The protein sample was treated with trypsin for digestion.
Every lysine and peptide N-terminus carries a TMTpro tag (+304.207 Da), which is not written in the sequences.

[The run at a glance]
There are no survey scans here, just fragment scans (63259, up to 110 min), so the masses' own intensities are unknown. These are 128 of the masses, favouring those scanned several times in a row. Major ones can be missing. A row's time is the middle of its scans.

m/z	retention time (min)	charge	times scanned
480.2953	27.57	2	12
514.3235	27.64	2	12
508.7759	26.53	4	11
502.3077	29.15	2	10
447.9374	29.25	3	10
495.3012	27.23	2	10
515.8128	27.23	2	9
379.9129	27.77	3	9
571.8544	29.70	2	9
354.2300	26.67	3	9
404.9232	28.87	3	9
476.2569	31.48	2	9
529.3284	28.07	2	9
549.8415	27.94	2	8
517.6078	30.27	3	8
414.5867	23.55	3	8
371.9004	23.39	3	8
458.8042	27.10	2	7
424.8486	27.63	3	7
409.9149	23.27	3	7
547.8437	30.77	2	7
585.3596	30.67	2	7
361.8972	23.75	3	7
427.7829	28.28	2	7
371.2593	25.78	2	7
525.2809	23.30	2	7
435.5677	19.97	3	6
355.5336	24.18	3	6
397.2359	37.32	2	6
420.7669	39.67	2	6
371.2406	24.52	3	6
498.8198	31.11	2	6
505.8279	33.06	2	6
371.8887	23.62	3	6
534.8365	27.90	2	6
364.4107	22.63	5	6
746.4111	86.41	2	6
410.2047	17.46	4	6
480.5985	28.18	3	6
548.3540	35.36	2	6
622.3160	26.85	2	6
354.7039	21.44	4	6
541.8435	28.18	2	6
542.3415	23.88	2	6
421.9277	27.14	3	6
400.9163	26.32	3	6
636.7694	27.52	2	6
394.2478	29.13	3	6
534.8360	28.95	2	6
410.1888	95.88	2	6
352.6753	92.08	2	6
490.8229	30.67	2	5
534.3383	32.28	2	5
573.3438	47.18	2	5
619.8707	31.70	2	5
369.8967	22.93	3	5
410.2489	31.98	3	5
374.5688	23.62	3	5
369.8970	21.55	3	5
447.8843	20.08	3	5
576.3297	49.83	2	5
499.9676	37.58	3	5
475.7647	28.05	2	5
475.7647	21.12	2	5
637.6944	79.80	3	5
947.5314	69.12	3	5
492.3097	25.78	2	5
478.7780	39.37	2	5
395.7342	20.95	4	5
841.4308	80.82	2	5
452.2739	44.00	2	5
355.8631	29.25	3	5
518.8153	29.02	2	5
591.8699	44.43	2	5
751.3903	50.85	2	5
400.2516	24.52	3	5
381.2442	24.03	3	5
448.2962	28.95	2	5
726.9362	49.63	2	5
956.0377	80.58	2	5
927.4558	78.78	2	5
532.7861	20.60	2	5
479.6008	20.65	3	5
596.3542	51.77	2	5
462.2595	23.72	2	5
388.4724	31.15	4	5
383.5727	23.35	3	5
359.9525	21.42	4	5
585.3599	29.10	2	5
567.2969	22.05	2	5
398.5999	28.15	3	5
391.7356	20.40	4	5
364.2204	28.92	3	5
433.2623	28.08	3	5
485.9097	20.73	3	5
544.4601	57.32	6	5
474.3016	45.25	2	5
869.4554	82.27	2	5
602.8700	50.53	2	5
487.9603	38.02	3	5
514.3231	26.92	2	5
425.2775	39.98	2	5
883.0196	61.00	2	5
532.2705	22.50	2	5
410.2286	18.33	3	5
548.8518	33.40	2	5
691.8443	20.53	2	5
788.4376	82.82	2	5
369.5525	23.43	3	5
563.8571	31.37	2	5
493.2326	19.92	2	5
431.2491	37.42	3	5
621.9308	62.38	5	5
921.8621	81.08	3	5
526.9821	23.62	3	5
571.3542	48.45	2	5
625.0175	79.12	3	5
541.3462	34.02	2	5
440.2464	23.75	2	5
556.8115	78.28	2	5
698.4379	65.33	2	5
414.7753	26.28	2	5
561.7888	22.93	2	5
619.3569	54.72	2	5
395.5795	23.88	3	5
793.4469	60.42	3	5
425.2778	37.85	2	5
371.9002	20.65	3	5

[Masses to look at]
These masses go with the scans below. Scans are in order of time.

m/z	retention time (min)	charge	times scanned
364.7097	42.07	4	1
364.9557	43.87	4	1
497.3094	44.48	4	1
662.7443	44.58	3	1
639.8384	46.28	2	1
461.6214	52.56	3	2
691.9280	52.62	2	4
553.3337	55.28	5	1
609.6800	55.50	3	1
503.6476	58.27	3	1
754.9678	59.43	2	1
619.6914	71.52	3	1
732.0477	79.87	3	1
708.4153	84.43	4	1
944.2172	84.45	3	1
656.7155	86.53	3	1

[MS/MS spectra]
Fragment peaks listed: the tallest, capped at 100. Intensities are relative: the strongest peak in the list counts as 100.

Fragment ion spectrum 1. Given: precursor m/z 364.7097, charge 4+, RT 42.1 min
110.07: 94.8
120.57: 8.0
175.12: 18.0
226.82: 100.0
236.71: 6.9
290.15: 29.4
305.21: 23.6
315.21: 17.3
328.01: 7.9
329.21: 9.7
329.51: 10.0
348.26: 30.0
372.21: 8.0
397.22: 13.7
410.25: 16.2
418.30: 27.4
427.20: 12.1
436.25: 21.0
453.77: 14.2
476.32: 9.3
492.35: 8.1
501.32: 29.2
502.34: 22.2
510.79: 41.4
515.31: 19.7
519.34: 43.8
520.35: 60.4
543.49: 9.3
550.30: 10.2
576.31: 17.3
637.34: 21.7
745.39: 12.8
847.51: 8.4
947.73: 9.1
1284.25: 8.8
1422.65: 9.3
Peptide call: MNIRPLHDR, probability 99%
What each peak is:
ion	m/z
Imm-H	110.07
y8²⁺	510.79
y2	290.15
whole tag	305.21
y5	637.34
b1	436.25
b6²⁺	515.31
y1	175.12
b4²⁺	410.25
y7²⁺	453.77
y6²⁺	397.22
y3	427.20
b2	550.30

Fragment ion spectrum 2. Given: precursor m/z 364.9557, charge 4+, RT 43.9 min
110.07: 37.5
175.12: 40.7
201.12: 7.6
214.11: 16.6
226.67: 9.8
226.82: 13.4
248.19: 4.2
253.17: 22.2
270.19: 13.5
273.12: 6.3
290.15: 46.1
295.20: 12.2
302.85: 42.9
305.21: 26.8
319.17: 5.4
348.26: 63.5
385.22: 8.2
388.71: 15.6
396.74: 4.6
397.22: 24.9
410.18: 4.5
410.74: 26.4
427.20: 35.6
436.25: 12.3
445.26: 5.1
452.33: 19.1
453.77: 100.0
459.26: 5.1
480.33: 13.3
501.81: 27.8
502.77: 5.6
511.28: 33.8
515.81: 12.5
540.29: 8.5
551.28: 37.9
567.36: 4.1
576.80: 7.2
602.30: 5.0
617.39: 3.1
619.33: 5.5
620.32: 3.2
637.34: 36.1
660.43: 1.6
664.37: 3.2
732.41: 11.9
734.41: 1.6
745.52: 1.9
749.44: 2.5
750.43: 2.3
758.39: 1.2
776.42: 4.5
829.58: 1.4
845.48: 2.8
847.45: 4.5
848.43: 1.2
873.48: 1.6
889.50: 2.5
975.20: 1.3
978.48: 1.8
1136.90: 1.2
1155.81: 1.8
Relative to scan 1, the neutral mass is about 0.98 Da heavier. The peaks in common include that scan's b1, y1, y2, y3, y5, y6²⁺ and y7²⁺. Moved by the same mass, divided by the ion's charge: that scan's b2 to 551.28, b4²⁺ to 410.74, b6²⁺ to 515.81, y8²⁺ to 511.28.
Peptide call: MN[Deamidated]IRPLHDR, probability 99%
What each peak is:
ion	m/z
y7²⁺	453.77
y2	290.15
y7³⁺	302.85
y1	175.12
b2	551.28
Imm-H	110.07
y5	637.34
y3	427.20
y8²⁺	511.28
whole tag	305.21
b4²⁺	410.74
y6²⁺	397.22
y3²⁺	214.11
y6-NH3²⁺	388.71
internal IR	270.19
internal IRPL	480.33
b6²⁺	515.81
b1	436.25
y4	540.29
internal N[Deamidated]IR	385.22
y2-NH3	273.12
y8-NH3²⁺	502.77
y5-H2O	619.33
y5²⁺	319.17
b5²⁺	459.26
y7-NH3²⁺	445.26
y6-NH3	776.42
y3-NH3	410.18
y5-NH3	620.32
b3	664.37
y7-NH3	889.50

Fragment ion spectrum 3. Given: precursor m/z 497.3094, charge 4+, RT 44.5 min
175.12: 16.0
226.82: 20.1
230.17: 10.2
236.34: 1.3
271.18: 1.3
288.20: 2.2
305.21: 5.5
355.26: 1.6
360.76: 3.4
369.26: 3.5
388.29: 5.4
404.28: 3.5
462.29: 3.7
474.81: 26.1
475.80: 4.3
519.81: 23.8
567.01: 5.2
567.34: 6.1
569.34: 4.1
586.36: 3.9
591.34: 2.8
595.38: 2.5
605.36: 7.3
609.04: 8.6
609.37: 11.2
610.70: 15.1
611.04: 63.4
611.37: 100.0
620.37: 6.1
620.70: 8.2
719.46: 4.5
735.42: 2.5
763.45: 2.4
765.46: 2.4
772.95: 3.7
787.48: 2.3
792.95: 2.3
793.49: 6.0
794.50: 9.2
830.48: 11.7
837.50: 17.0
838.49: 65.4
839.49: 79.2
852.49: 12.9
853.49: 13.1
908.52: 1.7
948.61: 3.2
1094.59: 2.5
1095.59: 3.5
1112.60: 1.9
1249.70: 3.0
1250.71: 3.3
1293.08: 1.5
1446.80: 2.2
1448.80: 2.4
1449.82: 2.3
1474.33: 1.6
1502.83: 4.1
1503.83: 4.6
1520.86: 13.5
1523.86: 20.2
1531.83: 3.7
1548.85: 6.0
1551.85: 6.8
Peptide call: KGEDVEKLR, probability 90%
What each peak is:
ion	m/z
y5²⁺	474.81
b4²⁺	519.81
y1	175.12
b7³⁺+i	567.34
whole tag	305.21
b7³⁺	567.01
b5²⁺	569.34
b3²⁺	462.29
b1²⁺	369.26
y3²⁺	360.76
y8+i	1250.71
y5	948.61
y8	1249.70
y2	288.20
y2-NH3	271.18

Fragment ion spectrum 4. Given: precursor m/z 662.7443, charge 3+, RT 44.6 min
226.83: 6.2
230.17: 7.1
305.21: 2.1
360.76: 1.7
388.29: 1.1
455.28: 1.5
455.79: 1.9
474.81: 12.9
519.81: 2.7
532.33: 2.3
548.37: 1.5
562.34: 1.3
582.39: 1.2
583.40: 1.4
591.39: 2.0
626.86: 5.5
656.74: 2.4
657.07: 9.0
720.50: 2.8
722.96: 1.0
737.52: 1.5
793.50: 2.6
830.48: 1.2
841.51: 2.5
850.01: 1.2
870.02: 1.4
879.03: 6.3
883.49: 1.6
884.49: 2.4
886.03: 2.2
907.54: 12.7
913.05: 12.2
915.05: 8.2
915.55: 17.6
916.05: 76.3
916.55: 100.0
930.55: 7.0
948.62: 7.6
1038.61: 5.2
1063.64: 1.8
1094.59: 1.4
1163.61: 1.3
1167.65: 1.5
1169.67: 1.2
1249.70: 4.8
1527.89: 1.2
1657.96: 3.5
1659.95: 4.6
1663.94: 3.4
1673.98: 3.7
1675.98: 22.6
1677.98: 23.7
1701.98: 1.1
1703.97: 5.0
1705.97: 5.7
The same neutral mass as scan 3, in a different charge state and at about the same time. Recurring here: scan 3's b4²⁺, y3²⁺, y5, y5²⁺ and y8.
Peptide call: KGEDVEKLR, probability 90%
What each peak is:
ion	m/z
y5²⁺	474.81
parent-NH3³⁺	657.07
y5	948.62
b4	1038.61
y8	1249.70
y3	720.50
b4²⁺	519.81
b7-NH3²⁺	841.51
parent-H2O³⁺	656.74
y6²⁺	532.33
whole tag	305.21
y6	1063.64
y3²⁺	360.76
b1	737.52
b7²⁺	850.01

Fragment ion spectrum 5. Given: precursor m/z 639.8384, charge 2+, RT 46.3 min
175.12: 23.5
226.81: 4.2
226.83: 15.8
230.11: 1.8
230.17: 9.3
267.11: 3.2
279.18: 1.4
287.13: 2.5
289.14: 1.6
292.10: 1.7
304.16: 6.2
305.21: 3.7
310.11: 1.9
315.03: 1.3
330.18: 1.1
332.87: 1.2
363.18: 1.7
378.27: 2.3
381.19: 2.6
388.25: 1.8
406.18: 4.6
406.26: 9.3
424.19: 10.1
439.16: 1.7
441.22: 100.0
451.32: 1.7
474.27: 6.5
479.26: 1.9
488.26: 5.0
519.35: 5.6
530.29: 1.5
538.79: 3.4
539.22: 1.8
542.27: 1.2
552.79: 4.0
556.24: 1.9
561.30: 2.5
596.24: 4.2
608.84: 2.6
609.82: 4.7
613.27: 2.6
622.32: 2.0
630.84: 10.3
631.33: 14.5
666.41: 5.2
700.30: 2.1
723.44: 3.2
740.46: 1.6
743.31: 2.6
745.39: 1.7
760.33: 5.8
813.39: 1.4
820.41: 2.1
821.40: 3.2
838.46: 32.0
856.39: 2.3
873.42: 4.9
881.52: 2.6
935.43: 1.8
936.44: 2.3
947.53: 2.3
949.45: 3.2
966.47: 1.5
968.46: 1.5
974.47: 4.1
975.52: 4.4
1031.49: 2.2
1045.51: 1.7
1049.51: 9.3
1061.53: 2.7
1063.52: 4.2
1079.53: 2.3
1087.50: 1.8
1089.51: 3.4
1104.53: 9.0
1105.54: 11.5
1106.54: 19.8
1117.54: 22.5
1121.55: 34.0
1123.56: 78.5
Peptide call: TLFGDHER, probability 99%
What each peak is:
ion	m/z
y3	441.22
b5	838.46
y1	175.12
parent-NH3²⁺	631.33
parent-H2O²⁺	630.84
y3-NH3	424.19
b1	406.26
y2	304.16
y6	760.33
b2	519.35
b3	666.41
b6²⁺	488.26
y7	873.42
b6	975.52
y5-NH3	596.24
b7²⁺	552.79
whole tag	305.21
b4	723.44
internal HE	267.11
y6-NH3	743.31
y5	613.27
y2-NH3	287.13
y7-NH3	856.39
a1	378.27
b6-H2O²⁺	479.26
y4	556.24
internal GDH	310.11
y4-NH3	539.22
internal GDHE	439.16

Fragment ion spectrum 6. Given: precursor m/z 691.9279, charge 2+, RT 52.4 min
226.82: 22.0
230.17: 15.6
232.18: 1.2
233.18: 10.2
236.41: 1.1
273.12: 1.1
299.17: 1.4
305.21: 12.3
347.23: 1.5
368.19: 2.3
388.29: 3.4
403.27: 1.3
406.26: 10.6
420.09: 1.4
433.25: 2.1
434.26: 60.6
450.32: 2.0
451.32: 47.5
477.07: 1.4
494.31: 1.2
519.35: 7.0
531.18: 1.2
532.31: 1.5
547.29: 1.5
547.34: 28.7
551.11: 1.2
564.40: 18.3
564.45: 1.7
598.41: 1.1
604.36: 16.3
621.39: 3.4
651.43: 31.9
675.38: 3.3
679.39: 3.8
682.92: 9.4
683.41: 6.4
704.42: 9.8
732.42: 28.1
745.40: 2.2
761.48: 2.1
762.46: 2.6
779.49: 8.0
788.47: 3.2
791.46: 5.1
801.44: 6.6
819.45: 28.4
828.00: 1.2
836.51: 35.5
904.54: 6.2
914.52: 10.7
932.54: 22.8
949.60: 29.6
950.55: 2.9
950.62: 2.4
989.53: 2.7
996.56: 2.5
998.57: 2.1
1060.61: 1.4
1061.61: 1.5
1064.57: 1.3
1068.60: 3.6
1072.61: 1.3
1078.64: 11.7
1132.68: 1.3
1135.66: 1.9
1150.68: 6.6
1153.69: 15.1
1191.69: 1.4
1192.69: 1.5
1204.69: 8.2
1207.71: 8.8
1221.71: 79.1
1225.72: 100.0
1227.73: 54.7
Peptide call: EIGQSIK, probability 99%
What each peak is:
ion	m/z
b1	434.26
y1	451.32
y5	836.51
y3	651.43
y6	949.60
b2	547.34
b5	819.45
b4	732.42
b6	932.54
y2	564.40
b3	604.36
whole tag	305.21
b6-H2O	914.52
a1	406.26
a4	704.42
parent-H2O²⁺	682.92
y4	779.49
a2	519.35
b5-H2O	801.44
parent-NH3²⁺	683.41
a6	904.54
a5	791.46
y4-NH3	762.46
y4-H2O	761.48
internal IGQ	299.17
internal GQS	273.12

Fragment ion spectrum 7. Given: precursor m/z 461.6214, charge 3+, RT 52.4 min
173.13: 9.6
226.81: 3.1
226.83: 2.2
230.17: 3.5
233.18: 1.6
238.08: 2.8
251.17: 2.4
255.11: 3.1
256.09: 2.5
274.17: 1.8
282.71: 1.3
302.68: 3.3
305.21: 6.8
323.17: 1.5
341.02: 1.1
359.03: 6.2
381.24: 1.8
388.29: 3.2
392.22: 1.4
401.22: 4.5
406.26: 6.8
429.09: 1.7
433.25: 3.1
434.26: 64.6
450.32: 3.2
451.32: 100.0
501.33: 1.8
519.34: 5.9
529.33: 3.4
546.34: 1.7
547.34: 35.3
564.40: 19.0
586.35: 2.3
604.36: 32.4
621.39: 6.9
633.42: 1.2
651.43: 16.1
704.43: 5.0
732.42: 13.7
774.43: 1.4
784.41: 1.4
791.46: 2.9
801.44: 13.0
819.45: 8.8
The same neutral mass as scan 6, at another charge and at about the same time. Shared peaks include scan 6's b1, b2, b3, b4, b5, y1, y2 and y3.
Peptide call: EIGQSIK, probability 99%
What each peak is:
ion	m/z
y1	451.32
b1	434.26
b2	547.34
b3	604.36
y2	564.40
y3	651.43
b4	732.42
b5-H2O	801.44
b5	819.45
whole tag	305.21
a1	406.26
a2	519.34
a4	704.43
b2-H2O	529.33
a5	791.46
b3-H2O	586.35
y4-H2O²⁺	381.24
y2²⁺	282.71
y3-H2O	633.42

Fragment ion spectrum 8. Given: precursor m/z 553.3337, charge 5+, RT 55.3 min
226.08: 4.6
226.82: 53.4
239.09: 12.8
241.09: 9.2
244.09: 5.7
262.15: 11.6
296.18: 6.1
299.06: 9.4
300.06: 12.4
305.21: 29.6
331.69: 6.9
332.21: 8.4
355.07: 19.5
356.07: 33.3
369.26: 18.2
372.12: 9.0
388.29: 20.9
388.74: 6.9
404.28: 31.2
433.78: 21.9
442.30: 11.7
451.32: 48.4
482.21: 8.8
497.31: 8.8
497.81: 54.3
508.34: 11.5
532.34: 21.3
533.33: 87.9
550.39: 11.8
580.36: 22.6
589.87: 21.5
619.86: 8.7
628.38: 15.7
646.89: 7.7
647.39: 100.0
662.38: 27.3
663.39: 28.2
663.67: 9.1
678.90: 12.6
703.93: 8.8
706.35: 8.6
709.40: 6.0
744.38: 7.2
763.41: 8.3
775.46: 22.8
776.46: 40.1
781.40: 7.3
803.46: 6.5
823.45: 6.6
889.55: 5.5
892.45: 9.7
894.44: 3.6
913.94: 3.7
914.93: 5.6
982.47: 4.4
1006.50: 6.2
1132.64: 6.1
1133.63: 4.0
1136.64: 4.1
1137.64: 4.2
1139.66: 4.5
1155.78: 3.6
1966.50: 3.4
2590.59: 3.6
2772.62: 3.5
Peptide call: KEQALDITKNEEK, probability 50%; alternatively KEQALDLTKNEEK, probability 50%
I/L variants: identical fragment masses.
What each peak is for the leading candidate:
ion	m/z
b6²⁺	647.39
b4²⁺	533.33
b3²⁺	497.81
y1	451.32
whole tag	305.21
y2	580.36
b2²⁺	433.78
b5²⁺	589.87
b1²⁺	369.26
y5²⁺	628.38
y6²⁺	678.90
b7²⁺	703.93
y5-NH3²⁺	619.86
y4	823.45
y3	709.40
internal NE	244.09
internal NE-H2O	226.08

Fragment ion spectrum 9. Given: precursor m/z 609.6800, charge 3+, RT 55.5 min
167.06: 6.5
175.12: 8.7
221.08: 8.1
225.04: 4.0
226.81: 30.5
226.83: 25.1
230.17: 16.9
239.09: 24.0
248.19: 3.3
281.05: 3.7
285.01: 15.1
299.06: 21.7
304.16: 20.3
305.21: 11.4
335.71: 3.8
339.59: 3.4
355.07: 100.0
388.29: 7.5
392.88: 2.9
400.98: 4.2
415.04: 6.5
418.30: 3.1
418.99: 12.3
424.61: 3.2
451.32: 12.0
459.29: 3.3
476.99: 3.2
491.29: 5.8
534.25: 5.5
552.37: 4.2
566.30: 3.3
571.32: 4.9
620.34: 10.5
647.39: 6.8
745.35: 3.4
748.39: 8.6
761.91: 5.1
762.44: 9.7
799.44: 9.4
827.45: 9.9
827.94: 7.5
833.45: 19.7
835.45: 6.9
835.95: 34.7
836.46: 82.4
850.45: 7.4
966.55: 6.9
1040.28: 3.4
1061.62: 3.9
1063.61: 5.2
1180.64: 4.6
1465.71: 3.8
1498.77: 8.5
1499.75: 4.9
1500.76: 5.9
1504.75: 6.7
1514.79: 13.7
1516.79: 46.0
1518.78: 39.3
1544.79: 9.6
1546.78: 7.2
Peptide call: WEQIKTEER, probability 90%
What each peak is:
ion	m/z
y2	304.16
whole tag	305.21
b2	620.34
b7²⁺	762.44
y1	175.12
b3	748.39
y5	966.55
b5²⁺	647.39
b1	491.29
y4	534.25
y6-H2O	1061.62

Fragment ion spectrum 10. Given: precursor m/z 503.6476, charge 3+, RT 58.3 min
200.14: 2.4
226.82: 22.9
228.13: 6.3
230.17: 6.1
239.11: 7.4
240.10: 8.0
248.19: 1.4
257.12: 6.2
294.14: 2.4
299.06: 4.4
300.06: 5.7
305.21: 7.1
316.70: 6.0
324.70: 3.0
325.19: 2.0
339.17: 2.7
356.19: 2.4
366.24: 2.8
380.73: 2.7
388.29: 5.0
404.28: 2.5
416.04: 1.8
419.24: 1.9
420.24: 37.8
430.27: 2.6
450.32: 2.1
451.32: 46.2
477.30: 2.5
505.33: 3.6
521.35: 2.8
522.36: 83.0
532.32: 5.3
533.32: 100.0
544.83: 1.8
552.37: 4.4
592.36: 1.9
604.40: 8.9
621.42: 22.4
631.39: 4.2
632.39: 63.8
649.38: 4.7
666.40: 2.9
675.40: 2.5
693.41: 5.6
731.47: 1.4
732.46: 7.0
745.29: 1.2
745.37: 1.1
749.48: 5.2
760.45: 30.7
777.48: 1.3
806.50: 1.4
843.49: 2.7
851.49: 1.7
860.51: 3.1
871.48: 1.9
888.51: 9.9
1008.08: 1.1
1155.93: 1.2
Peptide call: N[Deamidated]LVQQVAK, probability 99%
What each peak is:
ion	m/z
b2	533.32
y2	522.36
b3	632.39
y1	451.32
b1	420.24
b4	760.45
y3	621.42
b5	888.51
a3	604.40
whole tag	305.21
y4-NH3	732.46
internal VQ	228.13
internal QQ	257.12
y4	749.48
a2	505.33
y5-NH3	860.51
internal VQQ	356.19
internal VQ-CO	200.14
b5-NH3	871.48
y4-H2O	731.47

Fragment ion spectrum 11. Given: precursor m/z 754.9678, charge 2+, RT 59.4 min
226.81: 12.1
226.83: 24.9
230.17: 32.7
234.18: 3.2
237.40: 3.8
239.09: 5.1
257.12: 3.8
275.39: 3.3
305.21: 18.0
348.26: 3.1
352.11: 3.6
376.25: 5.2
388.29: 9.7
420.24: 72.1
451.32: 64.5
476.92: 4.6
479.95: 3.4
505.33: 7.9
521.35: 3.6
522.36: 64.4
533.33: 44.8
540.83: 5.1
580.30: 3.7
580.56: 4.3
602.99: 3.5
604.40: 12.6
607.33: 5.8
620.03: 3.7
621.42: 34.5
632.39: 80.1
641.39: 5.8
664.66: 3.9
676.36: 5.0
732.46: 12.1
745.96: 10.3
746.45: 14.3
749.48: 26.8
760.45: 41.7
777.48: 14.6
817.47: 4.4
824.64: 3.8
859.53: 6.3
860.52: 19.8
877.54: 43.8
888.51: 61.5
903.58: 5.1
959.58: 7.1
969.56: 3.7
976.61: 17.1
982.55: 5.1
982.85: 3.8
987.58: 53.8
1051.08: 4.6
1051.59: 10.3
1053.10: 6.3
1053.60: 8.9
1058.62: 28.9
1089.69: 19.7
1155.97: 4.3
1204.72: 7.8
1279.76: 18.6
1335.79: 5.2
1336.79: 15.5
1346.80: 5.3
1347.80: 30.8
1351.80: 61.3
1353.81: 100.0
Same neutral mass as scan 10, at another charge. Shared peaks include that scan's b2, b3, b4, b5, y1, y2, y3 and y4.
Peptide call: N[Deamidated]LVQQVAK, probability 99%
What each peak is:
ion	m/z
b3	632.39
b1	420.24
y1	451.32
y2	522.36
b5	888.51
b6	987.58
b2	533.33
y5	877.54
b4	760.45
y3	621.42
b7	1058.62
y4	749.48
y5-NH3	860.52
y7	1089.69
whole tag	305.21
y6	976.61
parent-NH3²⁺	746.45
a3	604.40
y4-NH3	732.46
parent-H2O²⁺	745.96
a2	505.33
y6-NH3	959.58
internal QQ	257.12
b6-H2O	969.56

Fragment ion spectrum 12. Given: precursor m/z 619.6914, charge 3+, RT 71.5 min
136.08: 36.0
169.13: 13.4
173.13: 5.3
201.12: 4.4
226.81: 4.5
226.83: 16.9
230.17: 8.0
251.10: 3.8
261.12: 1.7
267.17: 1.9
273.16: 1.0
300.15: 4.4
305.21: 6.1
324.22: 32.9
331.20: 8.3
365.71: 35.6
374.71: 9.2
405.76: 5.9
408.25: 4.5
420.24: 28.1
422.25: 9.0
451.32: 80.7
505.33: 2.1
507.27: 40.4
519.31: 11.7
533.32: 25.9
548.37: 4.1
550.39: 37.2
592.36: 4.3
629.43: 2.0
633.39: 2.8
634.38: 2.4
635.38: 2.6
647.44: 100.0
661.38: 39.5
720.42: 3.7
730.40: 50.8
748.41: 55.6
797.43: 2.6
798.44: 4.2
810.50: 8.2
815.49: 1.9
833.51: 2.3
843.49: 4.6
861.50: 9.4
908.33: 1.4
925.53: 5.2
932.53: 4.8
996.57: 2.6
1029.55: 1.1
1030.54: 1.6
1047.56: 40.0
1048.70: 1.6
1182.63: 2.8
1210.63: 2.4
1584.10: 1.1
Peptide call: DLQSIADYPVK, probability 99%
What each peak is:
ion	m/z
y3	647.44
y1	451.32
b4	748.41
b4-H2O	730.40
b7	1047.56
b3	661.38
y2	550.39
Imm-Y	136.08
y3²⁺	324.22
b1	420.24
b2	533.32
b5	861.50
y4	810.50
whole tag	305.21
y4²⁺	405.76
internal SI-CO	173.13
y5	925.53
b6	932.53
b5-H2O	843.49
internal SI	201.12
internal IAD	300.15
a4	720.42
a3	633.39
a8	1182.63
y6	996.57
b8	1210.63
a5	833.51
a2	505.33
y3-H2O	629.43
internal YP	261.12
b7-NH3	1030.54
b7-H2O	1029.55

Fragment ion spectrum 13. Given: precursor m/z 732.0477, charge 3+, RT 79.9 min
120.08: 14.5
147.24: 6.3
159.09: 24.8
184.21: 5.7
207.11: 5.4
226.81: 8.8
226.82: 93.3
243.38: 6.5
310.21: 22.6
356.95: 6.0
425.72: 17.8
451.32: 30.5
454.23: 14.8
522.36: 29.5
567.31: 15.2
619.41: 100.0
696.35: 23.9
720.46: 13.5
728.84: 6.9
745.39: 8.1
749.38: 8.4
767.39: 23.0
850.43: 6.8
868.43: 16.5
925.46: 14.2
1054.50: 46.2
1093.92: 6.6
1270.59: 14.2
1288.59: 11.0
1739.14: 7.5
Peptide call: FDEATGEFSWTPAK, probability 99%
What each peak is:
ion	m/z
y3	619.41
b7	1054.50
y1	451.32
y2	522.36
Imm-W	159.09
b3	696.35
b4	767.39
y3²⁺	310.21
b5	868.43
b2	567.31
Imm-F	120.08
b6	925.46
b9-H2O	1270.59
y4	720.46
b9	1288.59
b4-H2O	749.38
b5-H2O	850.43

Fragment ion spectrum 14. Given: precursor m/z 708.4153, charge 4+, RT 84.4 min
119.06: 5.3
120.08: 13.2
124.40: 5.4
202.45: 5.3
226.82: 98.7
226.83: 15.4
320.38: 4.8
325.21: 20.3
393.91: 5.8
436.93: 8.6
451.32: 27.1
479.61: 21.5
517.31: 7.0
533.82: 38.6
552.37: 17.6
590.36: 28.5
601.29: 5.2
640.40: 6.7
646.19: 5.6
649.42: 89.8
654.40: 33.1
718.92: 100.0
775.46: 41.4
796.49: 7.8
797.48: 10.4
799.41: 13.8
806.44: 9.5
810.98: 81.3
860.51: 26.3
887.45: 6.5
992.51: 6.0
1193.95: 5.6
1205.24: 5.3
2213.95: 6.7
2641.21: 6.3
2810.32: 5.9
Peptide call: VKDDLQELAVVESFPTK, probability 99%
What each peak is:
ion	m/z
b7²⁺	718.92
y3	649.42
b9²⁺	810.98
b8²⁺	775.46
b4²⁺	533.82
b6²⁺	654.40
b5²⁺	590.36
y1	451.32
b10²⁺	860.51
y3²⁺	325.21
y2	552.37
Imm-F	120.08
y4	796.49

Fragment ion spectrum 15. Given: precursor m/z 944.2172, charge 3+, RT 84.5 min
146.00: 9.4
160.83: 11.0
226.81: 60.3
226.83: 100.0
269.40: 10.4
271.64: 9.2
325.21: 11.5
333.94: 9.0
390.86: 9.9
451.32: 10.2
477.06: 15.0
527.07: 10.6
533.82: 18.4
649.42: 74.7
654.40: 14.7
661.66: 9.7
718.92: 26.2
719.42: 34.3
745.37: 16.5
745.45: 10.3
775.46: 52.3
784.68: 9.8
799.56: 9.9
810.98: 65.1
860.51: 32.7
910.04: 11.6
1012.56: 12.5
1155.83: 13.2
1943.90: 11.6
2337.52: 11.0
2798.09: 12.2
The same neutral mass as scan 14, in a different charge state and at about the same time. Recurring here: scan 14's b6²⁺, b7²⁺, b8²⁺, b9²⁺, b10²⁺, y1, y3 and y3²⁺.
Peptide call: VKDDLQELAVVESFPTK, probability 99%
What each peak is:
ion	m/z
y3	649.42
b9²⁺	810.98
b8²⁺	775.46
b7²⁺+i	719.42
b10²⁺	860.51
b7²⁺	718.92
b4²⁺	533.82
b6²⁺	654.40
y6	1012.56
b11²⁺	910.04
y3²⁺	325.21
y1	451.32

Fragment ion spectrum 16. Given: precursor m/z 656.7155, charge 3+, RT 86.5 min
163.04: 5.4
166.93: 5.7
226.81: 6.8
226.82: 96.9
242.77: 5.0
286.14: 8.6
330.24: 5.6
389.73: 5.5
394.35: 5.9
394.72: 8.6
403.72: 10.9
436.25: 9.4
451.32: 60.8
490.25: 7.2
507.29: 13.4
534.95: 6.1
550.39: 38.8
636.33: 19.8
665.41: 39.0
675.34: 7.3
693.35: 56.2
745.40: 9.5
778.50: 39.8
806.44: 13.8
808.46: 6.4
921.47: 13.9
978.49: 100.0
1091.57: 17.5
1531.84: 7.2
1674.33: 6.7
Peptide call: MAEGIDGLVLDVK, probability 99%
What each peak is:
ion	m/z
b7	978.49
y1	451.32
b4	693.35
y4	778.50
y3	665.41
y2	550.39
b3	636.33
b8	1091.57
b6	921.47
b5	806.44
b2	507.29
b1	436.25
internal GID	286.14
b4-H2O	675.34

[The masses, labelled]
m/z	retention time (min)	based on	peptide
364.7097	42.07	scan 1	MNIRPLHDR
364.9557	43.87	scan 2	MN[Deamidated]IRPLHDR
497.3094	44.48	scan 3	KGEDVEKLR
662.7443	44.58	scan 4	KGEDVEKLR
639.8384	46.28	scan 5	TLFGDHER
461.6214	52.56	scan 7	EIGQSIK
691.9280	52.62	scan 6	EIGQSIK
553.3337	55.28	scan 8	KEQALDITKNEEK (I or L uncertain)
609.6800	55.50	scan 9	WEQIKTEER
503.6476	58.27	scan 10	N[Deamidated]LVQQVAK
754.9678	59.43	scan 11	N[Deamidated]LVQQVAK
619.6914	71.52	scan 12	DLQSIADYPVK
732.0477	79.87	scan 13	FDEATGEFSWTPAK
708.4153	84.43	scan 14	VKDDLQELAVVESFPTK
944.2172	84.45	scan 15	VKDDLQELAVVESFPTK
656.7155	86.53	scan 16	MAEGIDGLVLDVK